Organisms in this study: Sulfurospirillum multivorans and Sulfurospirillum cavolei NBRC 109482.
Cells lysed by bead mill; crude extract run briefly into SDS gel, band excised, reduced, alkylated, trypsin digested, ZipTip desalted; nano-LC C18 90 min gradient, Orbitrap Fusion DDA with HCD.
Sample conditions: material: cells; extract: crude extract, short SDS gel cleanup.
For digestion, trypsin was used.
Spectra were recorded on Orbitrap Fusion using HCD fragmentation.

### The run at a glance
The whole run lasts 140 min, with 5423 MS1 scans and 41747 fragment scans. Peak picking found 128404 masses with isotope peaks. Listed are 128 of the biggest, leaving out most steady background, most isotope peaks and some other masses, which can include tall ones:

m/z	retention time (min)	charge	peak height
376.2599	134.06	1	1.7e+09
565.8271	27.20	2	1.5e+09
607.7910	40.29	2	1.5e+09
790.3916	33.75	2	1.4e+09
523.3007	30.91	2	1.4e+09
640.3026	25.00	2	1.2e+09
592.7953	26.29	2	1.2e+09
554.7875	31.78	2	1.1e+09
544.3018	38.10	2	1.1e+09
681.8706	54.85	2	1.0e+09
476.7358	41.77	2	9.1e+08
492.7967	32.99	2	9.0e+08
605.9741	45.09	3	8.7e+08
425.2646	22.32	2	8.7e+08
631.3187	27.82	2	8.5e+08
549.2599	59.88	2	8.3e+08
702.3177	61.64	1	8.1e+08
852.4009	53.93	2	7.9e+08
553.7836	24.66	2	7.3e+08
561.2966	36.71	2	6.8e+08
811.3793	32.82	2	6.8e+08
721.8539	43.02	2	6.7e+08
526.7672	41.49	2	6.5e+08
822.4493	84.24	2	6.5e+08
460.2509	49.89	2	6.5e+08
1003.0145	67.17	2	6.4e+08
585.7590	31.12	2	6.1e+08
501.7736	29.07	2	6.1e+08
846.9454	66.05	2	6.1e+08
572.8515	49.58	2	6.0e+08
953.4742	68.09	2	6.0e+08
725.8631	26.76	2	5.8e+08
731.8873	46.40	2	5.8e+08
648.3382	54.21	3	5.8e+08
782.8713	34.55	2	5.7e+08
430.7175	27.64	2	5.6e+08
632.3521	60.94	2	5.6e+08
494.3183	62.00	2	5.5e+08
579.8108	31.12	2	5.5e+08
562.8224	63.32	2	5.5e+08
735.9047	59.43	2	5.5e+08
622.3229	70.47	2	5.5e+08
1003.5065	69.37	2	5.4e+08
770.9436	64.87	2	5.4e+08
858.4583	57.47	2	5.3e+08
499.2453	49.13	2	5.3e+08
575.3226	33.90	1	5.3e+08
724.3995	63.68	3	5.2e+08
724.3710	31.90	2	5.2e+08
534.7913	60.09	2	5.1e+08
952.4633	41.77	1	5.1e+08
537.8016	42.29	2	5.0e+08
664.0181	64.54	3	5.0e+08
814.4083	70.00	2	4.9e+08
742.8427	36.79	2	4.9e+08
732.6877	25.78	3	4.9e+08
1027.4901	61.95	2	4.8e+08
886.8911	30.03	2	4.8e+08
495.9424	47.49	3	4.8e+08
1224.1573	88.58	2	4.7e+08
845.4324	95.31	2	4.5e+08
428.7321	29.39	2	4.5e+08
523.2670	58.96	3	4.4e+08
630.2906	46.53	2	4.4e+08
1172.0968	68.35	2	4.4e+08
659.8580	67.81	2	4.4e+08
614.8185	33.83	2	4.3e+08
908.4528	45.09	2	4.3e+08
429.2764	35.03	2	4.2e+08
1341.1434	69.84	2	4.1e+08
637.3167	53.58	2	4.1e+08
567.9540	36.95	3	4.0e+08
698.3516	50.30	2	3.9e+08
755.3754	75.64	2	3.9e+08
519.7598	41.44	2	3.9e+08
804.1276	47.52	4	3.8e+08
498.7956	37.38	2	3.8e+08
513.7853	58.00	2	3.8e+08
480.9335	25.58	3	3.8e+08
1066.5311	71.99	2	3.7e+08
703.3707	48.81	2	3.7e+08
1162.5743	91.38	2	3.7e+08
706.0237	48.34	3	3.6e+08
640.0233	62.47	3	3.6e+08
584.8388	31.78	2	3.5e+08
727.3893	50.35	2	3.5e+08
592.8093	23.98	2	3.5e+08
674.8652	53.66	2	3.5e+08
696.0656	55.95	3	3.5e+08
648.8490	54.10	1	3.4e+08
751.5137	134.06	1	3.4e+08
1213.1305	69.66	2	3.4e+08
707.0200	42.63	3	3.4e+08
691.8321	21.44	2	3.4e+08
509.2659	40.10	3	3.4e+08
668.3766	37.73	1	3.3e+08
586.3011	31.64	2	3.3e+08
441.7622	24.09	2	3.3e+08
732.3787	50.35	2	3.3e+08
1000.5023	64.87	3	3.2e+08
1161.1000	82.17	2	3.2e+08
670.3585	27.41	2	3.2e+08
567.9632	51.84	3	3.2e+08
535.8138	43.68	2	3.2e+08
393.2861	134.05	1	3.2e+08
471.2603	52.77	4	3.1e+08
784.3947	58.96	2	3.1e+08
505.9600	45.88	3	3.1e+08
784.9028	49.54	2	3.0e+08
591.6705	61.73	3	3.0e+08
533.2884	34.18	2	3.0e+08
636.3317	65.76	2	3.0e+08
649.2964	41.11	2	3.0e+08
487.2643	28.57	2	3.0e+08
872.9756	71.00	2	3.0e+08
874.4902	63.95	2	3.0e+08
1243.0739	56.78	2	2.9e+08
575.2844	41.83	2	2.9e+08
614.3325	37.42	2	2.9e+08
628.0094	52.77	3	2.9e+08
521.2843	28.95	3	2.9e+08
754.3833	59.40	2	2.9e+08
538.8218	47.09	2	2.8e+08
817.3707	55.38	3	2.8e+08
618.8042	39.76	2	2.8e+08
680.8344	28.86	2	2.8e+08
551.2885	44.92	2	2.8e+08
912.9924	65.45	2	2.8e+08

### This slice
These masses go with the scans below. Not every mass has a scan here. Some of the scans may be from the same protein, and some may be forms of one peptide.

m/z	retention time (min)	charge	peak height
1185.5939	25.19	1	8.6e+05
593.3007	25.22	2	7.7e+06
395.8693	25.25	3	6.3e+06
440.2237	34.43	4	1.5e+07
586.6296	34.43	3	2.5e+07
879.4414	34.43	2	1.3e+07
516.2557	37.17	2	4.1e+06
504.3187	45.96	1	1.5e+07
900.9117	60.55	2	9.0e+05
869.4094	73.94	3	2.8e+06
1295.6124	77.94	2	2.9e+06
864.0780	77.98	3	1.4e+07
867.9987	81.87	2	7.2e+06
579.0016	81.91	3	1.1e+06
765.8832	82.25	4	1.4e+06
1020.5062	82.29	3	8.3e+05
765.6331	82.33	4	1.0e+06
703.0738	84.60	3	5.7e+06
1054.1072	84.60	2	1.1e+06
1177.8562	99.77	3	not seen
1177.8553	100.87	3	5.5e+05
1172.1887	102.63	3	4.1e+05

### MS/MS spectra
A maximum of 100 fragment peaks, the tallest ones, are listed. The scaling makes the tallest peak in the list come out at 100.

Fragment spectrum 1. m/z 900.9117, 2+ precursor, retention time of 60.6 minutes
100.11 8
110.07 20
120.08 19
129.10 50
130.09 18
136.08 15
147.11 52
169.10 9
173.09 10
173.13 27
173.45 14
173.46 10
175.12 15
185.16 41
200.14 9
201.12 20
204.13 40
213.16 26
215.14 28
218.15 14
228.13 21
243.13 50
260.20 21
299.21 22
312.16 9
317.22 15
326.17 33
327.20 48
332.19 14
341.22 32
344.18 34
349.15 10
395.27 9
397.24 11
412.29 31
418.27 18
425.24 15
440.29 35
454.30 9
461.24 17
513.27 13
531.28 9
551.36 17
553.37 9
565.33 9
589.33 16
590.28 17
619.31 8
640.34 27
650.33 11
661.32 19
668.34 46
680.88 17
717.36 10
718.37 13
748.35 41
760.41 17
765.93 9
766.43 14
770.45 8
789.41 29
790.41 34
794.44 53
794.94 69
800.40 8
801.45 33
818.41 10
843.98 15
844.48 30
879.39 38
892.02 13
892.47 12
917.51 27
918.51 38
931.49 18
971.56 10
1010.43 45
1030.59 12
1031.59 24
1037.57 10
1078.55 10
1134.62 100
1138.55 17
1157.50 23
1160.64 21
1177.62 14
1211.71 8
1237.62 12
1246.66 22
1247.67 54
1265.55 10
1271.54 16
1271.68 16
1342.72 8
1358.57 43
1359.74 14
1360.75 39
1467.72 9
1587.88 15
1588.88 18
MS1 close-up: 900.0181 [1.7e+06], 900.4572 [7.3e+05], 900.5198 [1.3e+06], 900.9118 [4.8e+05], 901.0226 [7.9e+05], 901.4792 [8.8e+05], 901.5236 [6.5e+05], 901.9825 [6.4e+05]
Call: LETVSNFMMSAEENAK (prob. 99%)
Peak identities: 147.11 y1, 218.15 y2, 332.19 y3, 461.24 y4, 590.28 y5, 661.32 y6, 748.35 y7, 879.39 y8, 1010.43 y9, 1157.50 y10, 1271.54 y11, 1358.57 y12, 243.13 b2, 344.18 b3, 129.10 y1-H2O, 130.09 y1-NH3, 200.14 y2-H2O, 201.12 y2-NH3, 326.17 b3-H2O, 425.24 b4-H2O, 215.14 a2, 349.15 int(SNF), 120.08 F immonium
Probably co-isolated: IVGGILSEIKAEGNSALK [z=2] - 213.16 b2, 260.20 y2, 327.20 b4, 418.27 y4, 440.29 b5, 553.37 b6, 589.33 y6, 718.37 y7, 789.41 y8, 917.51 y9, 1030.59 y10, 1246.66 y12, 1359.74 y13

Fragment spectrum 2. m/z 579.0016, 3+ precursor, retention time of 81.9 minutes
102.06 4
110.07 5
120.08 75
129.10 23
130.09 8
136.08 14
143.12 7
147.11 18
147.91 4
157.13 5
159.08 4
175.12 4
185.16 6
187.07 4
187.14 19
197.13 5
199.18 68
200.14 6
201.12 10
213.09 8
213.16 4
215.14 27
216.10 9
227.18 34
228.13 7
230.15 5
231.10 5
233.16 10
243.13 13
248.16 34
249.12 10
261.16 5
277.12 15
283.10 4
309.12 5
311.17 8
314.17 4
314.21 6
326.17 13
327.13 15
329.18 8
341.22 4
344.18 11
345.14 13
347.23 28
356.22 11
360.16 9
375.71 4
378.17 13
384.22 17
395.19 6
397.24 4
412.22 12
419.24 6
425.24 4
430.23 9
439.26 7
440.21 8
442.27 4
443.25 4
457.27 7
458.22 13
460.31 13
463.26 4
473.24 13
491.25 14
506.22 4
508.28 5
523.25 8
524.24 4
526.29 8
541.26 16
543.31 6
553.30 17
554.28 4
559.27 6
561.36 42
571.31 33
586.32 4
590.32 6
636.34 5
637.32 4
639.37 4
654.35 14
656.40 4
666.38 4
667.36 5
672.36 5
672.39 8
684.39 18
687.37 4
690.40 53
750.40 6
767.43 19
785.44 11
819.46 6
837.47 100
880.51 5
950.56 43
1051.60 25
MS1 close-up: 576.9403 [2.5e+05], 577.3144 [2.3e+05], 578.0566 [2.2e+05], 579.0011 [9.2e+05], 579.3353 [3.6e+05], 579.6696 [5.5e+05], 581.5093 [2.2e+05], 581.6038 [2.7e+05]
Call: LIETNITLFETLVTK (prob. 99%)
Peak identities: 147.11 y1, 248.16 y2, 347.23 y3, 460.31 y4, 561.36 y5, 690.40 y6, 837.47 y7, 419.24 y7++, 950.56 y8, 1051.60 y9, 227.18 b2, 356.22 b3, 457.27 b4, 571.31 b5, 684.39 b6, 785.44 b7, 129.10 y1-H2O, 130.09 y1-NH3, 230.15 y2-H2O, 672.39 y6-H2O, 819.46 y7-H2O, 439.26 b4-H2O, 553.30 b5-H2O, 554.28 b5-NH3, 666.38 b6-H2O, 667.36 b6-NH3, 767.43 b7-H2O, 880.51 b8-H2O, 199.18 a2, 543.31 a5, 656.40 a6, 185.16 int(LV-CO), 187.14 int(IT-CO), 197.13 int(IT-H2O), 200.14 int(NI-CO), 201.12 int(VT), 213.09 int(ET-H2O), 213.16 int(LV), 215.14 int(IT), 216.10 int(TN), 228.13 int(NI), 231.10 int(ET), 233.16 int(LF-CO), 243.13 int(IE), 249.12 int(FE-CO), 261.16 int(LF), 277.12 int(FE), 311.17 int(TNI-H2O), 314.21 int(TLV), 326.17 int(IET-H2O), 327.13 int(ETN-H2O), 329.18 int(TNI), 344.18 int(IET), 345.14 int(ETN), 360.16 int(FET-H2O), 378.17 int(FET), 430.23 int(TNIT), 442.27 int(NITL), 443.25 int(ETLV), 458.22 int(IETN), 491.25 int(TLFE), 102.06 E immonium, 120.08 F immonium

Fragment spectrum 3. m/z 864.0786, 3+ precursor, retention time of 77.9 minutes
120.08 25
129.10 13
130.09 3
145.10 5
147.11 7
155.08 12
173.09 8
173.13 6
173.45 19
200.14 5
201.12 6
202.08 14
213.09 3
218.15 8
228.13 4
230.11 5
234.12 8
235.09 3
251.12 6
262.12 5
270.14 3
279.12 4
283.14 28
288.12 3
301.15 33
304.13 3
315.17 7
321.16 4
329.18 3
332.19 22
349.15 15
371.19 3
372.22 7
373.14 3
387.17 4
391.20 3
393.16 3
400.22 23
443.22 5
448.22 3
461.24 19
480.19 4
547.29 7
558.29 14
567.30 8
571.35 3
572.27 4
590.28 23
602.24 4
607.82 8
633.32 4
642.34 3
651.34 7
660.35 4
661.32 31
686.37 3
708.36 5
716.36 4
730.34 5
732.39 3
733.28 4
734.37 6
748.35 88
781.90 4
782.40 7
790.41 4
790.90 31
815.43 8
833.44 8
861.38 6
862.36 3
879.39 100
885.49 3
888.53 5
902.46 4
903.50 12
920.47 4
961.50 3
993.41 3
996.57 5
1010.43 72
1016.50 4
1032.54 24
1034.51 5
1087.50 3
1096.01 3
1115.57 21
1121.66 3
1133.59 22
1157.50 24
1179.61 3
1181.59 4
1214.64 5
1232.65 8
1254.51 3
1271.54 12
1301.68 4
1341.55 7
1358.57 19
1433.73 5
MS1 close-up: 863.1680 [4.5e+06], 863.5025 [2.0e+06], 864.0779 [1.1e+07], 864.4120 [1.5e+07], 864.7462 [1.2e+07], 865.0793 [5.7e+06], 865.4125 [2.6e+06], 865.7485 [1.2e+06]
Compared with scan 1, this peptide measures about 789.41 Da heavier. Recurring here: that scan's y5, y6, y7, y8, y9, y10, y11 and y12. Moved by the same mass: that scan's b2 to 1032.54 (b9 here), b3 to 1133.59 (b10 here).
Call: ATQVFDKLETVSNFMMSAEENAK (prob. 99%)
Peak identities: 147.11 y1, 218.15 y2, 332.19 y3, 461.24 y4, 590.28 y5, 661.32 y6, 748.35 y7, 879.39 y8, 1010.43 y9, 1157.50 y10, 1271.54 y11, 1358.57 y12, 1096.01 y19++, 173.09 b2, 301.15 b3, 400.22 b4, 547.29 b5, 790.41 b7, 903.50 b8, 1032.54 b9, 1133.59 b10, 567.30 b10++, 1232.65 b11, 660.35 b12++, 1433.73 b13, 790.90 b14++, 129.10 y1-H2O, 130.09 y1-NH3, 200.14 y2-H2O, 201.12 y2-NH3, 315.17 y3-NH3, 443.22 y4-H2O, 572.27 y5-H2O, 730.34 y7-H2O, 861.38 y8-H2O, 862.36 y8-NH3, 993.41 y9-NH3, 1254.51 y11-NH3, 1341.55 y12-NH3, 1087.50 y19-NH3++, 155.08 b2-H2O, 283.14 b3-H2O, 885.49 b8-H2O, 1115.57 b10-H2O, 558.29 b10-H2O++, 1214.64 b11-H2O, 607.82 b11-H2O++, 1301.68 b12-H2O, 651.34 b12-H2O++, 708.36 b13-H2O++, 781.90 b14-H2O++, 782.40 b14-NH3++, 145.10 a2, 372.22 a4, 202.08 int(SN), 228.13 int(QV), 230.11 int(TQ), 234.12 int(NF-CO), 251.12 int(FM-CO), 262.12 int(NF), 279.12 int(FM), 288.12 int(SAE), 329.18 int(TQV), 349.15 int(SNF), 373.14 int(EEN), 391.20 int(FDK), 393.16 int(NFM), 448.22 int(VSNF), 480.19 int(SNFM), 120.08 F immonium

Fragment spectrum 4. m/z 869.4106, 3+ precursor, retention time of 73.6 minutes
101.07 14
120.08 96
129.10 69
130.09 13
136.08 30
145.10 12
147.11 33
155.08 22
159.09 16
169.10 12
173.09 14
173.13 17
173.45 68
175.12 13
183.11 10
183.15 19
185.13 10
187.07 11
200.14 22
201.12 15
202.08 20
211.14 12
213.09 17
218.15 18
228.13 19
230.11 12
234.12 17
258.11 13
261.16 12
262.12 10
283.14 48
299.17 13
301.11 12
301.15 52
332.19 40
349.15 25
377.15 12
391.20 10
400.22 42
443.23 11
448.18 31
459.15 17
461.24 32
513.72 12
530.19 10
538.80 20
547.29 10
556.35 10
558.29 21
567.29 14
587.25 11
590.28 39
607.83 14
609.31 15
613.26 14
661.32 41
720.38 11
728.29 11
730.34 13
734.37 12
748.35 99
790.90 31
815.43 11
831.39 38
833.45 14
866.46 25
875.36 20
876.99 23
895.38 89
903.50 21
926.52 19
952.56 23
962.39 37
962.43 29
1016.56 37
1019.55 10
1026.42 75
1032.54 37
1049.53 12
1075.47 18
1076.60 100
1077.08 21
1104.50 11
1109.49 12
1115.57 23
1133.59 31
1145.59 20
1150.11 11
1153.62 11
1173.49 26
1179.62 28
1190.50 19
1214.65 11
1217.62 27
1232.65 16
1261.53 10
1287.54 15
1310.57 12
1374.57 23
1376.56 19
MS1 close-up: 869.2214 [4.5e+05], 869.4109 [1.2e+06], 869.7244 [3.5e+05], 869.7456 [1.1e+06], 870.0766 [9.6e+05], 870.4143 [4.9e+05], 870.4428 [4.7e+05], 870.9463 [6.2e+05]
Relative to scan 3, this peptide measures about 16.00 Da heavier. Shared peaks include that scan's b14++, y1, y2, y3, y4, y5, y6 and y7. Moved by the same mass: scan 3's y8 to 895.38, y9 to 1026.42, y10 to 1173.49, y11 to 1287.54, y12 to 1374.57.
Call: ATQVFDKLETVSNFMM(ox)SAEENAK (prob. 98%)
Peak identities: 147.11 y1, 218.15 y2, 332.19 y3, 461.24 y4, 590.28 y5, 661.32 y6, 748.35 y7, 895.38 y8, 1026.42 y9, 513.72 y9++, 1173.49 y10, 587.25 y10++, 1287.54 y11, 1374.57 y12, 173.09 b2, 301.15 b3, 400.22 b4, 547.29 b5, 903.50 b8, 1032.54 b9, 1133.59 b10, 567.29 b10++, 1232.65 b11, 790.90 b14++, 129.10 y1-H2O, 130.09 y1-NH3, 200.14 y2-H2O, 201.12 y2-NH3, 443.23 y4-H2O, 730.34 y7-H2O, 831.39 y8-CH4SO, 962.43 y9-CH4SO, 1109.49 y10-CH4SO, 1310.57 y12-CH4SO, 155.08 b2-H2O, 283.14 b3-H2O, 1115.57 b10-H2O, 558.29 b10-H2O++, 1214.65 b11-H2O, 607.83 b11-H2O++, 145.10 a2, 202.08 int(SN), 228.13 int(QV), 230.11 int(TQ), 234.12 int(NF-CO), 262.12 int(NF), 349.15 int(SNF), 391.20 int(FDK), 101.07 Q immonium, 120.08 F immonium

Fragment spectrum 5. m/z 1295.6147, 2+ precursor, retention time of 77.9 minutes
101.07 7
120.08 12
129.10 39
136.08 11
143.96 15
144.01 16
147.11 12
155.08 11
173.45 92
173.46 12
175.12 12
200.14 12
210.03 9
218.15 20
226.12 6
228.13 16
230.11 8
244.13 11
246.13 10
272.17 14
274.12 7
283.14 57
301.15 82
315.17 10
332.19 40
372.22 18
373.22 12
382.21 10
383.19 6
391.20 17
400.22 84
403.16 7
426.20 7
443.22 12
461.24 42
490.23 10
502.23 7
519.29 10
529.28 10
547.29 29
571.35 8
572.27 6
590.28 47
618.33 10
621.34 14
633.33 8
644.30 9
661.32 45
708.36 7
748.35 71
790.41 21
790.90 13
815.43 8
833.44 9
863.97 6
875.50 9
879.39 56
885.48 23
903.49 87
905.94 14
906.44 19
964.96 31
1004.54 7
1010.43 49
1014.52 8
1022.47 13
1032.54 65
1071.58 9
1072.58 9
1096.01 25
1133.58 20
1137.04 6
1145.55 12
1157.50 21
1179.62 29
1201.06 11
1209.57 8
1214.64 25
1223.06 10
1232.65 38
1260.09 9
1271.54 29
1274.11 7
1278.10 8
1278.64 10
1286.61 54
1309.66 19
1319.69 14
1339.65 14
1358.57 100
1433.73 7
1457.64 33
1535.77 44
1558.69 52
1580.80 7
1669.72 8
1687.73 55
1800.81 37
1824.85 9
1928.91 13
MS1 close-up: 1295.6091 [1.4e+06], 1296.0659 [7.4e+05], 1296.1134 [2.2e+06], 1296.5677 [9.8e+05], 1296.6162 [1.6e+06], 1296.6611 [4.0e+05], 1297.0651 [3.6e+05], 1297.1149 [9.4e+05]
The same neutral mass as scan 3, at another charge and at about the same time. Shared peaks include scan 3's y6, y7, y8, y9, y10, y11, y12 and y19++.
Call: ATQVFDKLETVSNFMMSAEENAK (prob. 99%)
Peak identities: 147.11 y1, 218.15 y2, 332.19 y3, 461.24 y4, 590.28 y5, 661.32 y6, 748.35 y7, 879.39 y8, 1010.43 y9, 1157.50 y10, 1271.54 y11, 1358.57 y12, 1457.64 y13, 1558.69 y14, 1687.73 y15, 1800.81 y16, 1928.91 y17, 964.96 y17++, 1022.47 y18++, 1096.01 y19++, 1145.55 y20++, 1209.57 y21++, 1260.09 y22++, 301.15 b3, 400.22 b4, 547.29 b5, 790.41 b7, 903.49 b8, 1032.54 b9, 1133.58 b10, 1232.65 b11, 1319.69 b12, 1433.73 b13, 1580.80 b14, 790.90 b14++, 129.10 y1-H2O, 200.14 y2-H2O, 315.17 y3-NH3, 443.22 y4-H2O, 572.27 y5-H2O, 1669.72 y15-H2O, 1137.04 y20-NH3++, 1201.06 y21-NH3++, 155.08 b2-H2O, 283.14 b3-H2O, 382.21 b4-H2O, 383.19 b4-NH3, 529.28 b5-H2O, 644.30 b6-H2O, 885.48 b8-H2O, 1014.52 b9-H2O, 1214.64 b11-H2O, 708.36 b13-H2O++, 372.22 a4, 519.29 a5, 875.50 a8, 1004.54 a9, 1286.61 prec-H2O++, 228.13 int(QV), 230.11 int(TQ), 244.13 int(DK), 391.20 int(FDK), 490.23 int(QVFD), 101.07 Q immonium, 120.08 F immonium
Probably co-isolated: C(cam)IEC(cam)GFC(cam)EPVC(cam)PSNFLTFTPR [z=2] - 175.12 y1, 272.17 y2, 274.12 b2, 373.22 y3, 403.16 b3, 621.34 y5, 1179.62 y10, 1339.65 y11, 1535.77 y13, 1824.85 y15

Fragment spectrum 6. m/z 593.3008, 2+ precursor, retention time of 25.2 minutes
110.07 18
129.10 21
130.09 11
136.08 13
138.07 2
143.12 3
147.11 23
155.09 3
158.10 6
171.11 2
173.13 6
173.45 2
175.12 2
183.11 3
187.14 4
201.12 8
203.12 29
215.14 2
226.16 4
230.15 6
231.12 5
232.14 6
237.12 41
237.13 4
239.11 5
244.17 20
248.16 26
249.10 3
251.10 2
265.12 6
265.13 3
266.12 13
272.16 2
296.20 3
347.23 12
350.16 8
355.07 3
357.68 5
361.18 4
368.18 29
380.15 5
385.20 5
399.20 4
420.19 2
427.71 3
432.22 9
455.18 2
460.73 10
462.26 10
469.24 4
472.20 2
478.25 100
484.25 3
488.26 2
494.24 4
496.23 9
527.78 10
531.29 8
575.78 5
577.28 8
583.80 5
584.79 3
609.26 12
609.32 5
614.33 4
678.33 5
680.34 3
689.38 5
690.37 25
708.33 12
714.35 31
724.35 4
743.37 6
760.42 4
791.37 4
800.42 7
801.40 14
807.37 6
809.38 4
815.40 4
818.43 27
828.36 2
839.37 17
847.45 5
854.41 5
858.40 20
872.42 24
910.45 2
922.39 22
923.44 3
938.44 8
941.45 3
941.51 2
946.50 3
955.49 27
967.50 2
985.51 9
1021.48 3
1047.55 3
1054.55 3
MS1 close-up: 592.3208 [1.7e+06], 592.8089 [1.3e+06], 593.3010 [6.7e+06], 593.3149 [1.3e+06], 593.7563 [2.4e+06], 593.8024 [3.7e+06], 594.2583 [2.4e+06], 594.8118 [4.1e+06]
Call: MVHQLDDVTK (prob. 99%)
Peak identities: 147.11 y1, 248.16 y2, 347.23 y3, 462.26 y4, 577.28 y5, 690.37 y6, 818.43 y7, 955.49 y8, 478.25 y8++, 1054.55 y9, 527.78 y9++, 231.12 b2, 368.18 b3, 496.23 b4, 609.32 b5, 724.35 b6, 839.37 b7, 420.19 b7++, 938.44 b8, 129.10 y1-H2O, 130.09 y1-NH3, 230.15 y2-H2O, 800.42 y7-H2O, 801.40 y7-NH3, 469.24 y8-H2O++, 350.16 b3-H2O, 1021.48 b9-H2O, 203.12 a2, 910.45 a8, 584.79 prec-NH3++, 173.13 int(VT-CO), 183.11 int(VT-H2O), 201.12 int(VT), 237.13 int(VH), 266.12 int(HQ), 472.20 int(QLDD), 494.24 int(HQLD), 110.07 H immonium
Probably co-isolated: TYDEM(ox)VAEGR [z=2] - 175.12 y1, 232.14 y2, 265.12 b2, 361.18 y3, 380.15 b3, 432.22 y4, 531.29 y5, 678.33 y6, 807.37 y7, 922.39 y8

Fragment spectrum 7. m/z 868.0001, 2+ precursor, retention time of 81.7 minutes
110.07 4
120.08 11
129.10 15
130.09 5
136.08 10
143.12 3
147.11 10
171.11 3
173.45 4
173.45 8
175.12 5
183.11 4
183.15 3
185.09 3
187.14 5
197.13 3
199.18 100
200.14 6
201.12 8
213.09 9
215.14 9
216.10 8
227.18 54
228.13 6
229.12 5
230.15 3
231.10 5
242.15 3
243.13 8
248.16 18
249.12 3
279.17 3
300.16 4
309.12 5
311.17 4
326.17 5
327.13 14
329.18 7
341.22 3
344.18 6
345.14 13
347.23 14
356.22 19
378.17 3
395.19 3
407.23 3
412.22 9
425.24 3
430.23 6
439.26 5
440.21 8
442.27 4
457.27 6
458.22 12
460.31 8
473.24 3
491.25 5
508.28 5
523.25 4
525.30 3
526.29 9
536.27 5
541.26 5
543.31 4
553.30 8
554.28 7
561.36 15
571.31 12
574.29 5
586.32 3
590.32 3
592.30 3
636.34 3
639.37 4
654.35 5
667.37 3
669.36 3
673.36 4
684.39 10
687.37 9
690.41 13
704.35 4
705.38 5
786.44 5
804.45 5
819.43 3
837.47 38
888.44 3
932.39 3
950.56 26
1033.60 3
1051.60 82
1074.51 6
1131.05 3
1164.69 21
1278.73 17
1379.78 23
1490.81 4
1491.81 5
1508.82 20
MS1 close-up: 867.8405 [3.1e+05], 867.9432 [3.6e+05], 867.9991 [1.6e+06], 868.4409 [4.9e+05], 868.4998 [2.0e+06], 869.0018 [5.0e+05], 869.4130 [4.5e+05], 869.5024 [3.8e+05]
Same neutral mass as scan 2, at another charge and at about the same time. The peaks in common include that scan's y2, y3, y4, y5, y6, y7, y8 and y9.
Call: LIETNITLFETLVTK (prob. 99%)
Peak identities: 147.11 y1, 248.16 y2, 347.23 y3, 460.31 y4, 561.36 y5, 690.41 y6, 837.47 y7, 950.56 y8, 1051.60 y9, 1164.69 y10, 1278.73 y11, 1379.78 y12, 1508.82 y13, 227.18 b2, 356.22 b3, 457.27 b4, 571.31 b5, 684.39 b6, 129.10 y1-H2O, 130.09 y1-NH3, 230.15 y2-H2O, 1033.60 y9-H2O, 1490.81 y13-H2O, 1491.81 y13-NH3, 439.26 b4-H2O, 553.30 b5-H2O, 554.28 b5-NH3, 667.37 b6-NH3, 199.18 a2, 543.31 a5, 183.11 int(VT-H2O), 187.14 int(IT-CO), 197.13 int(IT-H2O), 200.14 int(NI-CO), 201.12 int(VT), 213.09 int(ET-H2O), 215.14 int(IT), 216.10 int(TN), 228.13 int(NI), 231.10 int(ET), 243.13 int(IE), 311.17 int(TNI-H2O), 326.17 int(IET-H2O), 327.13 int(ETN-H2O), 329.18 int(TNI), 344.18 int(IET), 345.14 int(ETN), 378.17 int(FET), 430.23 int(TNIT), 442.27 int(NITL), 458.22 int(IETN), 491.25 int(TLFE), 120.08 F immonium

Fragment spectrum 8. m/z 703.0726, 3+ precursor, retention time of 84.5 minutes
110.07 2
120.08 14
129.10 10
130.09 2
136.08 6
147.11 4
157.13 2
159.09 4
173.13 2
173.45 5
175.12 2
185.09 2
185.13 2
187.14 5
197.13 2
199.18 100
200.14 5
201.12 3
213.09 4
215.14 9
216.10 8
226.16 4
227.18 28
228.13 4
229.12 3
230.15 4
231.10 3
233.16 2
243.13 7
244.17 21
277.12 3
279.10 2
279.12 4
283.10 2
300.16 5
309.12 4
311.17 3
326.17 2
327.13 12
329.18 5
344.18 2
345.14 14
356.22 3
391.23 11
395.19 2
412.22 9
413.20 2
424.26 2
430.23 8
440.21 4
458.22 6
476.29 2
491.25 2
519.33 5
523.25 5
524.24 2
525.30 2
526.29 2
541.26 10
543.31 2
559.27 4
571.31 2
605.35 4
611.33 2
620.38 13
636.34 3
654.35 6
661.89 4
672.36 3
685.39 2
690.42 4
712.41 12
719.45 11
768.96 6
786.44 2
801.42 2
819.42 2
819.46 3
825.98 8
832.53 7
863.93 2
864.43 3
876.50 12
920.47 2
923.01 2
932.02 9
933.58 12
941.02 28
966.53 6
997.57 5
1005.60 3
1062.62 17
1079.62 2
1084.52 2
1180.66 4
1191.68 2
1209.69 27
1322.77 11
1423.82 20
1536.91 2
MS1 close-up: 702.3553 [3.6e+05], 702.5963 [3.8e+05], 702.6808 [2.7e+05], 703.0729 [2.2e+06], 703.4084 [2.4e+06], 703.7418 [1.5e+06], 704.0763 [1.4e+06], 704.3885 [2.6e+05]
Relative to scan 7, this peptide measures about 372.21 Da heavier. The peaks in common include that scan's b2, b3, b5 and y1. Shifted by that mass: scan 7's y2 to 620.38 (y5 here), y3 to 719.45 (y6 here), y4 to 832.53 (y7 here), y5 to 933.58 (y8 here), y6 to 1062.62 (y9 here).
Call: LIETNITLFETLVTKFPK (prob. 99%)
Peak identities: 147.11 y1, 244.17 y2, 391.23 y3, 519.33 y4, 620.38 y5, 719.45 y6, 832.53 y7, 933.58 y8, 1062.62 y9, 1209.69 y10, 605.35 y10++, 1322.77 y11, 661.89 y11++, 1423.82 y12, 712.41 y12++, 1536.91 y13, 768.96 y13++, 825.98 y14++, 876.50 y15++, 941.02 y16++, 997.57 y17++, 227.18 b2, 356.22 b3, 571.31 b5, 129.10 y1-H2O, 130.09 y1-NH3, 226.16 y2-H2O, 1191.68 y10-H2O, 932.02 y16-H2O++, 199.18 a2, 543.31 a5, 173.13 int(VT-CO), 187.14 int(IT-CO), 197.13 int(IT-H2O), 200.14 int(NI-CO), 201.12 int(VT), 213.09 int(ET-H2O), 215.14 int(IT), 216.10 int(TN), 228.13 int(NI), 230.15 int(TK), 231.10 int(ET), 243.13 int(IE), 277.12 int(FE), 311.17 int(TNI-H2O), 326.17 int(IET-H2O), 327.13 int(ETN-H2O), 329.18 int(TNI), 344.18 int(IET), 345.14 int(ETN), 430.23 int(TNIT), 458.22 int(IETN), 476.29 int(VTKF), 491.25 int(TLFE), 120.08 F immonium

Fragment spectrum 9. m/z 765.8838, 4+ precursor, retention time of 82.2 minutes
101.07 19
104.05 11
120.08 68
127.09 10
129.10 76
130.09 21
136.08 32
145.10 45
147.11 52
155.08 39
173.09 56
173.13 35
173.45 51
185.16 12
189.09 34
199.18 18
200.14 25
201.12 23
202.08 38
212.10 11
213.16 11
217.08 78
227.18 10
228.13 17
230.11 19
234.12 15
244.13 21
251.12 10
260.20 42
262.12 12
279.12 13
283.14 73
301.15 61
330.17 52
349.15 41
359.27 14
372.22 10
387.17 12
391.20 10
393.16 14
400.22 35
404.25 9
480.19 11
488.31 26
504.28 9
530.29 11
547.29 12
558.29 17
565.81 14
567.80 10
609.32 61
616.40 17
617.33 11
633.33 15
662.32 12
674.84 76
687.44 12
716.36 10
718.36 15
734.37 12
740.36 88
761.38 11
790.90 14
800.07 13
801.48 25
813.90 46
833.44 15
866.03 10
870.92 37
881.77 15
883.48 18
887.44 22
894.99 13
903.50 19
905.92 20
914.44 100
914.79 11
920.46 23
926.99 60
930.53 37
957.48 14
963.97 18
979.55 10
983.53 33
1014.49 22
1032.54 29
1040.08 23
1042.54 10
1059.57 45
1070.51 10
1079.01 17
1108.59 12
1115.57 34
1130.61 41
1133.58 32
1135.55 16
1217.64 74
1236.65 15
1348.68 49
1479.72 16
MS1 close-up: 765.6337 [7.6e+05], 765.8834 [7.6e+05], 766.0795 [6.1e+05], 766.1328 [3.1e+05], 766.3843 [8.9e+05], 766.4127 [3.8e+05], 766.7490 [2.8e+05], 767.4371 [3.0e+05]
Call: ATQVFDKLETVSNFMMSAEENAKEVIK selected as M+1 (prob. 99%)
Peak identities: 147.11 y1, 260.20 y2, 359.27 y3, 488.31 y4, 616.40 y5, 687.44 y6, 801.48 y7, 930.53 y8, 1059.57 y9, 530.29 y9++, 1130.61 y10, 565.81 y10++, 1217.64 y11, 609.32 y11++, 1348.68 y12, 674.84 y12++, 1479.72 y13, 740.36 y13++, 813.90 y14++, 870.92 y15++, 914.44 y16++, 963.97 y17++, 1014.49 y18++, 1079.01 y19++, 1135.55 y20++, 800.07 y21+++, 887.44 y23+++, 920.46 y24+++, 173.09 b2, 301.15 b3, 400.22 b4, 547.29 b5, 662.32 b6, 903.50 b8, 1032.54 b9, 1133.58 b10, 790.90 b14++, 129.10 y1-H2O, 130.09 y1-NH3, 1042.54 y9-NH3, 905.92 y16-NH3++, 1070.51 y19-NH3++, 155.08 b2-H2O, 283.14 b3-H2O, 1115.57 b10-H2O, 558.29 b10-H2O++, 145.10 a2, 372.22 a4, 761.38 prec-NH3++++, 173.13 int(TV-CO), 185.16 int(VI-CO), 200.14 int(AK), 201.12 int(TV), 202.08 int(SN), 212.10 int(TQ-H2O), 213.16 int(VI), 228.13 int(QV), 230.11 int(TQ), 234.12 int(NF-CO), 244.13 int(DK), 251.12 int(FM-CO), 262.12 int(NF), 279.12 int(FM), 330.17 int(ETV), 349.15 int(SNF), 391.20 int(FDK), 393.16 int(NFM), 480.19 int(SNFM), 504.28 int(FDKL), 101.07 Q immonium, 104.05 M immonium, 120.08 F immonium

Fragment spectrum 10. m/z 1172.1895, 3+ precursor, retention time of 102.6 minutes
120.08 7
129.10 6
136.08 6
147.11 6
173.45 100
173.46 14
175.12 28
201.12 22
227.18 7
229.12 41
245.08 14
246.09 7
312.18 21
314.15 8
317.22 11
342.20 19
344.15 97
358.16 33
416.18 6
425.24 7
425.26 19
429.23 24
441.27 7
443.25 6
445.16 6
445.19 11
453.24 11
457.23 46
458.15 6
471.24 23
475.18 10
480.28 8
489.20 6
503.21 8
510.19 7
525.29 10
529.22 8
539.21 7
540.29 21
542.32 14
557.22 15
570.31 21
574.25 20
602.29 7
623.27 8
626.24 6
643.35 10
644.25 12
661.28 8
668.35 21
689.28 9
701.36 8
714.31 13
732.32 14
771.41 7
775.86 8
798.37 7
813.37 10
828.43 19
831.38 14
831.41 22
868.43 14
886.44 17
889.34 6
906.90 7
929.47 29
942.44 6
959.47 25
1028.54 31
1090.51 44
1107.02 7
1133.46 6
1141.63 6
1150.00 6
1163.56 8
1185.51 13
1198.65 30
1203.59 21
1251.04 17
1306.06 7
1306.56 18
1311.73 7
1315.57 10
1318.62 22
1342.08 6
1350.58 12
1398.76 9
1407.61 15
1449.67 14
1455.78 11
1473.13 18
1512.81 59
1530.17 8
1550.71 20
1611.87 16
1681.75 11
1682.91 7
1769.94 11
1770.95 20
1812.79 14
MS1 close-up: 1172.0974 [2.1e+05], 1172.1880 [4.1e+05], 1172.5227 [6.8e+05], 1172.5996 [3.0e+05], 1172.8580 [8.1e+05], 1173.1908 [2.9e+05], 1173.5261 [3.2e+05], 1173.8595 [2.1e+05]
Call: VEDLLMNAQMAEDEIMMTMDIMQYQDIHR (prob. 99%)
Peak identities: 175.12 y1, 312.18 y2, 425.26 y3, 540.29 y4, 668.35 y5, 831.41 y6, 959.47 y7, 1090.51 y8, 1203.59 y9, 1318.62 y10, 1449.67 y11, 1550.71 y12, 775.86 y12++, 1681.75 y13, 1812.79 y14, 906.90 y14++, 1150.00 y18++, 1185.51 y19++, 1251.04 y20++, 1350.58 y22++, 1407.61 y23++, 1473.13 y24++, 229.12 b2, 344.15 b3, 457.23 b4, 570.31 b5, 701.36 b6, 886.44 b8, 942.44 y7-NH3, 1306.06 y21-H2O++, 1306.56 y21-NH3++, 1342.08 y22-NH3++, 798.37 b7-NH3, 201.12 a2, 429.23 a4, 542.32 a5, 227.18 int(LL), 245.08 int(ED), 246.09 int(MN), 314.15 int(NAQ), 342.20 int(DLL), 358.16 int(EDL), 445.16 int(AEDE), 445.19 int(MNAQ), 471.24 int(EDLL), 489.20 int(DEIM), 136.08 Y immonium
Probably co-isolated: ASSDNVSAVGGSLGIVTGQYYGLK [z=2] - 147.11 y1, 317.22 y3, 475.18 b5, 480.28 y4, 574.25 b6, 643.35 y5, 661.28 b7, 732.32 b8, 771.41 y6, 828.43 y7, 831.38 b9, 929.47 y8, 1028.54 y9, 1141.63 y10, 1198.65 y11, 1311.73 y12, 1398.76 y13, 1455.78 y14, 1512.81 y15, 1611.87 y16, 1682.91 y17, 1769.94 y18

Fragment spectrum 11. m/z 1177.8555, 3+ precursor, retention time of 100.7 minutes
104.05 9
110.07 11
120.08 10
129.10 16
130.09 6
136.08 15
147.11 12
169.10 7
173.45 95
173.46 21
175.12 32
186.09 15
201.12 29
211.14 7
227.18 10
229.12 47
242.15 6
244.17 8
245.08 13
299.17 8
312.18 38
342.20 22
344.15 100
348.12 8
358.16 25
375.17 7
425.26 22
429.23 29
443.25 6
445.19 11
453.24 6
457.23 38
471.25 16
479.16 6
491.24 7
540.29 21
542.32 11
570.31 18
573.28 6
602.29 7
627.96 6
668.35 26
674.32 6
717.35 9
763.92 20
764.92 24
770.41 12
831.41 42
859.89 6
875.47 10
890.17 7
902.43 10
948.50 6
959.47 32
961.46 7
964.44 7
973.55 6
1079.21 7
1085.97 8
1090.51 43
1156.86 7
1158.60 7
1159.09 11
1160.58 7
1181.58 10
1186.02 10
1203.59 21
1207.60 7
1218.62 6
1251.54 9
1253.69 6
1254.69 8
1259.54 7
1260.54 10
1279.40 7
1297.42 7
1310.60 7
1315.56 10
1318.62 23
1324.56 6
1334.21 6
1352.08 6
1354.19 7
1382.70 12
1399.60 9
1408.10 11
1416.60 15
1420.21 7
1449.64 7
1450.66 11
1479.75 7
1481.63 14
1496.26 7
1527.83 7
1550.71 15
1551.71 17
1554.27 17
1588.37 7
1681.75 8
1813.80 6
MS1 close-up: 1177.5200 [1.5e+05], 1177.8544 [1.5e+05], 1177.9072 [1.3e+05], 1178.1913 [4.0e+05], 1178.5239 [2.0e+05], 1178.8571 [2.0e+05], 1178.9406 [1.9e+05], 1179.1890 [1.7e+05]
Call: VEDLLM(ox)NAQMAEDEIMMTMDIMQYQDIHR selected as M+1 (prob. 80%); alternatively VEDLLM(ox)NAQ(deam)MAEDEIMMTMDIMQYQDIHR (prob. 15%)
A deamidated peptide is hard to tell from a heavier isotope of the unmodified one.
Peak identities for the leading candidate: 175.12 y1, 312.18 y2, 425.26 y3, 540.29 y4, 668.35 y5, 831.41 y6, 959.47 y7, 1090.51 y8, 1203.59 y9, 1318.62 y10, 1550.71 y12, 1681.75 y13, 229.12 b2, 344.15 b3, 457.23 b4, 570.31 b5, 717.35 b6, 902.43 b8, 201.12 a2, 429.23 a4, 542.32 a5, 186.09 int(NA), 227.18 int(LL), 245.08 int(ED), 342.20 int(DLL), 348.12 int(TMD), 358.16 int(EDL), 375.17 int(LM(ox)N), 445.19 int(NAQM), 471.25 int(EDLL), 479.16 int(MTMD), 104.05 M immonium, 110.07 H immonium, 136.08 Y immonium, 1551.71 y12 isotope

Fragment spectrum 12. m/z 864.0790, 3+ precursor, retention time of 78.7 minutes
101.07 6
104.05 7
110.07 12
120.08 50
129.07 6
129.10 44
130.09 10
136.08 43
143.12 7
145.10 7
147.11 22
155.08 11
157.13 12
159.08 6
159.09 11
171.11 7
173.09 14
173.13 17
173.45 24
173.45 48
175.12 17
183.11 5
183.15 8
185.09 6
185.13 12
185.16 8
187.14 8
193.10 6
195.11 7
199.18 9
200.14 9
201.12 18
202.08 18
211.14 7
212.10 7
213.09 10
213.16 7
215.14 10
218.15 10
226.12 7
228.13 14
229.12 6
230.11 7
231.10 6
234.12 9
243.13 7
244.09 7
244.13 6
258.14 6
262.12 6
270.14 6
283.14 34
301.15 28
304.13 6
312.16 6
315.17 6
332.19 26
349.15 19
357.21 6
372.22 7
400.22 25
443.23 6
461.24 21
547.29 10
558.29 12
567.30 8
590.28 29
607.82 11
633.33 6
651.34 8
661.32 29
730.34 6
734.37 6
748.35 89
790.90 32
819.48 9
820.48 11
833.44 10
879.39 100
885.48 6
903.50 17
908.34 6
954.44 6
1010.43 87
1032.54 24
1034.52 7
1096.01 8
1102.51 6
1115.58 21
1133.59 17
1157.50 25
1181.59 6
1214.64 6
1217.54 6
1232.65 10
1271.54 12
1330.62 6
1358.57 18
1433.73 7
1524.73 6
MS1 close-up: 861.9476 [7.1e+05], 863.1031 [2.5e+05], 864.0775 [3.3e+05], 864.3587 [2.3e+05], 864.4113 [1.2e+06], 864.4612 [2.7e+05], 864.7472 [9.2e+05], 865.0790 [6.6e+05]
The same neutral mass as scan 5, at another charge. Shared peaks include scan 5's y6, y7, y8, y9, y10, y11, y12 and y19++.
Call: ATQVFDKLETVSNFMMSAEENAK (prob. 99%)
Peak identities: 147.11 y1, 218.15 y2, 332.19 y3, 461.24 y4, 590.28 y5, 661.32 y6, 748.35 y7, 879.39 y8, 1010.43 y9, 1157.50 y10, 1271.54 y11, 1358.57 y12, 1096.01 y19++, 173.09 b2, 301.15 b3, 400.22 b4, 547.29 b5, 903.50 b8, 1032.54 b9, 1133.59 b10, 567.30 b10++, 1232.65 b11, 1433.73 b13, 790.90 b14++, 129.10 y1-H2O, 130.09 y1-NH3, 200.14 y2-H2O, 201.12 y2-NH3, 315.17 y3-NH3, 443.23 y4-H2O, 730.34 y7-H2O, 155.08 b2-H2O, 283.14 b3-H2O, 885.48 b8-H2O, 1115.58 b10-H2O, 558.29 b10-H2O++, 1214.64 b11-H2O, 607.82 b11-H2O++, 651.34 b12-H2O++, 145.10 a2, 372.22 a4, 159.08 int(SA), 202.08 int(SN), 212.10 int(TQ-H2O), 213.09 int(ET-H2O), 215.14 int(LE-CO), 228.13 int(QV), 230.11 int(TQ), 231.10 int(ET), 234.12 int(NF-CO), 243.13 int(LE), 244.09 int(EN), 244.13 int(DK), 262.12 int(NF), 349.15 int(SNF), 357.21 int(DKL), 101.07 Q immonium, 104.05 M immonium, 120.08 F immonium

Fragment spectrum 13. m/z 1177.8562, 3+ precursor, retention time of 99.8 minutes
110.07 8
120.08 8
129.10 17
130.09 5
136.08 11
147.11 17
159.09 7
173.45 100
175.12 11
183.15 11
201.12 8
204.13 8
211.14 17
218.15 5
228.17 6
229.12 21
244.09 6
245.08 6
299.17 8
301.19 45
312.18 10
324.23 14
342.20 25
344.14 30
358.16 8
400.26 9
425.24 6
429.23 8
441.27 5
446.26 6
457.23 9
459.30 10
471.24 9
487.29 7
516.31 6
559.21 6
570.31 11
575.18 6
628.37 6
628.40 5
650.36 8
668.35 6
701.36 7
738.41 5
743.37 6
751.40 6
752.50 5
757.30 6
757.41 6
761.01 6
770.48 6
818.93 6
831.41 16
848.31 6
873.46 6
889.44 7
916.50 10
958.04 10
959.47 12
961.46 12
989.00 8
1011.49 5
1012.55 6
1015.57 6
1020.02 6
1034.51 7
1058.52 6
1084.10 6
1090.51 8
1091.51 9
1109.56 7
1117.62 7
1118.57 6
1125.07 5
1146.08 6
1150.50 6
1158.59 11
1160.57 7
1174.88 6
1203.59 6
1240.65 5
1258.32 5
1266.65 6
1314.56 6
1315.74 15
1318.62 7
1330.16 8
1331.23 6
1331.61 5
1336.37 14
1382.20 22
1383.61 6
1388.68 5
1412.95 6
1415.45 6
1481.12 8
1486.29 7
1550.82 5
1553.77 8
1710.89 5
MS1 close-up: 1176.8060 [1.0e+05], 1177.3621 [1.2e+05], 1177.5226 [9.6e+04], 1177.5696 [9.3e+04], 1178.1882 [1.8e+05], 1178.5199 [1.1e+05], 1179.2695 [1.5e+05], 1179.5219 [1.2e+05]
Call: VEDLLMNAQMAEDEIMM(ox)TMDIMQYQDIHR selected as M+1 (prob. 30%); alternatively VEDLLMNAQMAEDEIM(ox)MTMDIMQYQDIHR selected as M+1 (prob. 20%); alternatively VEDLLMNAQMAEDEIMMTM(ox)DIMQYQDIHR selected as M+1 (prob. 20%); alternatively VEDLLMNAQM(ox)AEDEIMMTMDIMQYQDIHR selected as M+1 (prob. 15%); alternatively none of these (prob. 15%)
The peaks do not settle the modification site.
Peak identities for the leading candidate: 175.12 y1, 312.18 y2, 668.35 y5, 831.41 y6, 959.47 y7, 1090.51 y8, 1203.59 y9, 1318.62 y10, 1481.12 y24++, 229.12 b2, 344.14 b3, 457.23 b4, 570.31 b5, 701.36 b6, 1314.56 y21-NH3++, 201.12 a2, 429.23 a4, 342.20 int(DLL), 358.16 int(EDL), 471.24 int(EDLL), 110.07 H immonium, 136.08 Y immonium, 1091.51 y8 isotope

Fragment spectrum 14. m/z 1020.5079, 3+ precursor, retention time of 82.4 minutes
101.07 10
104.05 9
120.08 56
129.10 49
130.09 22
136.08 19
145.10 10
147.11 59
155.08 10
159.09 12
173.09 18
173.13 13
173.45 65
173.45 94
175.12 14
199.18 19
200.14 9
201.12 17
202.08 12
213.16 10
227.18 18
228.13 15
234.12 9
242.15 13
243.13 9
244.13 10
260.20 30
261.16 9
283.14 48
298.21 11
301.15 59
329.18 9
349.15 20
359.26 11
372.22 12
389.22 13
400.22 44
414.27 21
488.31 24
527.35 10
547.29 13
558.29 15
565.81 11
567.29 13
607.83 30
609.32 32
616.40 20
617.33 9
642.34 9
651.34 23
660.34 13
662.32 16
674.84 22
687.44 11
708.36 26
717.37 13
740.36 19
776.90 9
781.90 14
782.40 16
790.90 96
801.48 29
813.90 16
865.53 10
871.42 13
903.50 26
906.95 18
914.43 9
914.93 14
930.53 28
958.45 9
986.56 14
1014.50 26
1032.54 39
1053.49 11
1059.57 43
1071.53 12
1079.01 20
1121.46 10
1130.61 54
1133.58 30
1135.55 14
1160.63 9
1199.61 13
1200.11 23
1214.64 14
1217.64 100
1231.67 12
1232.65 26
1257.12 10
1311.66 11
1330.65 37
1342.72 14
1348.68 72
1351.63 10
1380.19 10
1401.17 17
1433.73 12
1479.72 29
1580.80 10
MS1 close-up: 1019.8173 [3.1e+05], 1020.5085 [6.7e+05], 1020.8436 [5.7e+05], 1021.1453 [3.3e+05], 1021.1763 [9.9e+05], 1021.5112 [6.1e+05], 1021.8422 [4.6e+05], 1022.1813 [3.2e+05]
Compared with scan 12, the neutral mass is about 469.29 Da heavier. Recurring here: scan 12's b8, b9, b10, b10++, b11, b13, b14++ and y1. Shifted by that mass: scan 12's y2 to 687.44 (y6 here), y3 to 801.48 (y7 here), y4 to 930.53 (y8 here), y5 to 1059.57 (y9 here), y6 to 1130.61 (y10 here).
Call: ATQVFDKLETVSNFMMSAEENAKEVIK (prob. 99%)
Peak identities: 147.11 y1, 260.20 y2, 359.26 y3, 488.31 y4, 616.40 y5, 687.44 y6, 801.48 y7, 930.53 y8, 1059.57 y9, 1130.61 y10, 565.81 y10++, 1217.64 y11, 609.32 y11++, 1348.68 y12, 674.84 y12++, 1479.72 y13, 740.36 y13++, 813.90 y14++, 914.43 y16++, 1014.50 y18++, 1079.01 y19++, 1135.55 y20++, 1199.61 y21++, 1257.12 y22++, 1330.65 y23++, 1380.19 y24++, 173.09 b2, 301.15 b3, 400.22 b4, 547.29 b5, 662.32 b6, 903.50 b8, 1032.54 b9, 1133.58 b10, 567.29 b10++, 1232.65 b11, 660.34 b12++, 1433.73 b13, 717.37 b13++, 1580.80 b14, 790.90 b14++, 129.10 y1-H2O, 130.09 y1-NH3, 155.08 b2-H2O, 283.14 b3-H2O, 558.29 b10-H2O++, 1214.64 b11-H2O, 607.83 b11-H2O++, 651.34 b12-H2O++, 708.36 b13-H2O++, 781.90 b14-H2O++, 145.10 a2, 372.22 a4, 173.13 int(TV-CO), 200.14 int(AK), 201.12 int(TV), 202.08 int(SN), 213.16 int(VI), 228.13 int(QV), 243.13 int(LE), 244.13 int(DK), 329.18 int(TQV), 349.15 int(SNF), 101.07 Q immonium, 104.05 M immonium, 120.08 F immonium, 782.40 b14-H2O++ isotope, 914.93 y16++ isotope, 1200.11 y21++ isotope

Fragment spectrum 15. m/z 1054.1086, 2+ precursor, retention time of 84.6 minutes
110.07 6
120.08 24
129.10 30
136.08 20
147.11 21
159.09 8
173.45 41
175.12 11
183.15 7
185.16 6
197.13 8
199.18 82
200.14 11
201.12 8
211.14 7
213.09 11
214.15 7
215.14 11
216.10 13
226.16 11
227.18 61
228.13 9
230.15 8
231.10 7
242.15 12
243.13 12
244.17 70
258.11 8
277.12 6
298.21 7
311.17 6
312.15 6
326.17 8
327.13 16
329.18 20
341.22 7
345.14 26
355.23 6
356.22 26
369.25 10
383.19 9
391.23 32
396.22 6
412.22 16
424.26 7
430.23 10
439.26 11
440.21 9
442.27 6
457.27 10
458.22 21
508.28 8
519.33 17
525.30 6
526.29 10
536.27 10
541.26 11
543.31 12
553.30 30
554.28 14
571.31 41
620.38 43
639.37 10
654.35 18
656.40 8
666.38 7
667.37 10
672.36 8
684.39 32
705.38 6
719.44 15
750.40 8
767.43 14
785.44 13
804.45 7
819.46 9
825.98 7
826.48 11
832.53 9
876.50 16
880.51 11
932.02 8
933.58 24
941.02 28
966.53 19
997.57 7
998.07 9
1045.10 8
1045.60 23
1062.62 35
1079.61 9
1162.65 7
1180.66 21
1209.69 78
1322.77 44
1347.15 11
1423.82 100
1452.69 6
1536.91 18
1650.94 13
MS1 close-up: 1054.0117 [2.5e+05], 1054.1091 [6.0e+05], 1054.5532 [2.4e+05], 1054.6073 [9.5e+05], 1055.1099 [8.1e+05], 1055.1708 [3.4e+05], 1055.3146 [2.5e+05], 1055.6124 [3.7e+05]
The same neutral mass as scan 8, in a different charge state and at about the same time. Recurring here: that scan's y10, y11, y12, y13, y14++, y15++, y16++ and y17++.
Call: LIETNITLFETLVTKFPK (prob. 99%)
Peak identities: 147.11 y1, 244.17 y2, 391.23 y3, 519.33 y4, 620.38 y5, 719.44 y6, 832.53 y7, 933.58 y8, 1062.62 y9, 1209.69 y10, 1322.77 y11, 1423.82 y12, 1536.91 y13, 1650.94 y14, 825.98 y14++, 876.50 y15++, 941.02 y16++, 997.57 y17++, 227.18 b2, 356.22 b3, 457.27 b4, 571.31 b5, 684.39 b6, 785.44 b7, 1045.60 b9, 129.10 y1-H2O, 226.16 y2-H2O, 932.02 y16-H2O++, 439.26 b4-H2O, 553.30 b5-H2O, 554.28 b5-NH3, 666.38 b6-H2O, 667.37 b6-NH3, 767.43 b7-H2O, 880.51 b8-H2O, 199.18 a2, 543.31 a5, 656.40 a6, 1045.10 prec-H2O++, 197.13 int(IT-H2O), 200.14 int(NI-CO), 201.12 int(VT), 213.09 int(ET-H2O), 215.14 int(IT), 216.10 int(TN), 228.13 int(NI), 230.15 int(TK), 231.10 int(ET), 243.13 int(IE), 277.12 int(FE), 311.17 int(TNI-H2O), 327.13 int(ETN-H2O), 329.18 int(TNI), 345.14 int(ETN), 430.23 int(TNIT), 442.27 int(NITL), 458.22 int(IETN), 120.08 F immonium, 826.48 y14++ isotope, 998.07 y17++ isotope

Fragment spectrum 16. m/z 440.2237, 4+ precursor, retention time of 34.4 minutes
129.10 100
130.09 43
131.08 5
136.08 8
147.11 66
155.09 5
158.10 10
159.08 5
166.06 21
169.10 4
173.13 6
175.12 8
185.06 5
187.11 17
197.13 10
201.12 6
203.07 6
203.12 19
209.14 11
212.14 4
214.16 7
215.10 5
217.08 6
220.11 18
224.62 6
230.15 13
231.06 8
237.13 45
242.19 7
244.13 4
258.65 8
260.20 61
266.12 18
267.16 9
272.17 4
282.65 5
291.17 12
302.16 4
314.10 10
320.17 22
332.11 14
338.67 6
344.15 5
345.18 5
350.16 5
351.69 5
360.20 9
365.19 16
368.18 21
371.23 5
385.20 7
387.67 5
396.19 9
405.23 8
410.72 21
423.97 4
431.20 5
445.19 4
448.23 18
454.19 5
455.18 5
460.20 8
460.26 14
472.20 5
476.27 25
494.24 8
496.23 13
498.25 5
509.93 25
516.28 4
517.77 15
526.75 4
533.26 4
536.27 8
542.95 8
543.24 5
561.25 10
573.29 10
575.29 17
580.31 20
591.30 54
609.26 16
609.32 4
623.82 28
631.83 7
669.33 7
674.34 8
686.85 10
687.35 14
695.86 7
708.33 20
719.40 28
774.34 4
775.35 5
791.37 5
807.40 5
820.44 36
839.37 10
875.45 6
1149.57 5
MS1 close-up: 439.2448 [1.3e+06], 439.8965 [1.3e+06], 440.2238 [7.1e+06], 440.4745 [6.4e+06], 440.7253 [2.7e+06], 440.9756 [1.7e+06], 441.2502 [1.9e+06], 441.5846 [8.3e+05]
Compared with scan 6, this peptide measures about 572.28 Da heavier. Shared peaks include scan 6's b3, b4, b5, b7 and y1. Moved by the same mass: scan 6's y2 to 820.44 (y7 here), y5 to 1149.57 (y10 here).
Call: MVHQLDDVTKDSEIK (prob. 99%)
Peak identities: 147.11 y1, 260.20 y2, 476.27 y4, 591.30 y5, 719.40 y6, 360.20 y6++, 820.44 y7, 410.72 y7++, 460.26 y8++, 517.77 y9++, 1149.57 y10, 575.29 y10++, 631.83 y11++, 695.86 y12++, 509.93 y13+++, 542.95 y14+++, 368.18 b3, 496.23 b4, 609.32 b5, 839.37 b7, 129.10 y1-H2O, 130.09 y1-NH3, 242.19 y2-H2O, 371.23 y3-H2O, 573.29 y5-H2O, 351.69 y6-NH3++, 686.85 y12-H2O++, 687.35 y12-NH3++, 350.16 b3-H2O, 203.12 a2, 173.13 int(VT-CO), 185.06 int(DS-H2O), 187.11 int(DV-CO), 201.12 int(VT), 203.07 int(DS), 209.14 int(VH-CO), 212.14 int(TK-H2O), 215.10 int(DV), 217.08 int(SE), 230.15 int(TK), 231.06 int(DD), 237.13 int(VH), 244.13 int(KD), 266.12 int(HQ), 314.10 int(DSE-H2O), 332.11 int(DSE), 344.15 int(LDD), 345.18 int(TKD), 365.19 int(VHQ), 445.19 int(DSEI), 460.20 int(KDSE), 472.20 int(QLDD), 494.24 int(HQLD)

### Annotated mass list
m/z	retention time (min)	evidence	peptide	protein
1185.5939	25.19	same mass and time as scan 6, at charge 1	MVHQLDDVTK	Chemotaxis protein (A0AA86DYQ9)
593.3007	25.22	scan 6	MVHQLDDVTK	Chemotaxis protein (A0AA86DYQ9)
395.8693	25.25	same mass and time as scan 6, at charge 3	MVHQLDDVTK	Chemotaxis protein (A0AA86DYQ9)
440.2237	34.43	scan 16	MVHQLDDVTKDSEIK	Chemotaxis protein (A0AA86DYQ9)
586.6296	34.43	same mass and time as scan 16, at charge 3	MVHQLDDVTKDSEIK	Chemotaxis protein (A0AA86DYQ9)
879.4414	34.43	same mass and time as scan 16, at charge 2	MVHQLDDVTKDSEIK	Chemotaxis protein (A0AA86DYQ9)
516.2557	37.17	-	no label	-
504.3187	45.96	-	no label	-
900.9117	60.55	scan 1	LETVSNFMMSAEENAK	Chemotaxis protein (A0AA86DYQ9)
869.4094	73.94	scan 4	ATQVFDKLETVSNFMM(ox)SAEENAK	Chemotaxis protein (A0AA86DYQ9)
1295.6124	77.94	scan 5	ATQVFDKLETVSNFMMSAEENAK	Chemotaxis protein (A0AA86DYQ9)
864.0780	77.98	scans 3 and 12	ATQVFDKLETVSNFMMSAEENAK	Chemotaxis protein (A0AA86DYQ9)
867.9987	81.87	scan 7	LIETNITLFETLVTK	Chemotaxis protein (A0AA86DYQ9)
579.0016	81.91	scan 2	LIETNITLFETLVTK	Chemotaxis protein (A0AA86DYQ9)
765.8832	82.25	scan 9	ATQVFDKLETVSNFMMSAEENAKEVIK selected as M+1	Chemotaxis protein (A0AA86DYQ9)
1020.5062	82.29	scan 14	ATQVFDKLETVSNFMMSAEENAKEVIK	Chemotaxis protein (A0AA86DYQ9)
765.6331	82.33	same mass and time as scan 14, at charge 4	ATQVFDKLETVSNFMMSAEENAKEVIK	Chemotaxis protein (A0AA86DYQ9)
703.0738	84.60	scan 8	LIETNITLFETLVTKFPK	Chemotaxis protein (A0AA86DYQ9)
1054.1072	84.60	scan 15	LIETNITLFETLVTKFPK	Chemotaxis protein (A0AA86DYQ9)
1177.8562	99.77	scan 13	VEDLLMNAQMAEDEIMM(ox)TMDIMQYQDIHR selected as M+1 (site uncertain)	Chemotaxis protein (A0AA86DYQ9)
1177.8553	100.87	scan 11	VEDLLM(ox)NAQMAEDEIMMTMDIMQYQDIHR selected as M+1 (uncertain)	Chemotaxis protein (A0AA86DYQ9)
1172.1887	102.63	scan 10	VEDLLMNAQMAEDEIMMTMDIMQYQDIHR	Chemotaxis protein (A0AA86DYQ9)

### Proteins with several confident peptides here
- Scans 1, 2, 3, 4, 5, 6, 7, 8, 9, 10, 11, 12, 13, 14, 15 and 16: 8 peptides of Chemotaxis protein (SMUL_2300, A0AA86DYQ9). These scans cover residues 78-137 and 155-183 of its 245 residues.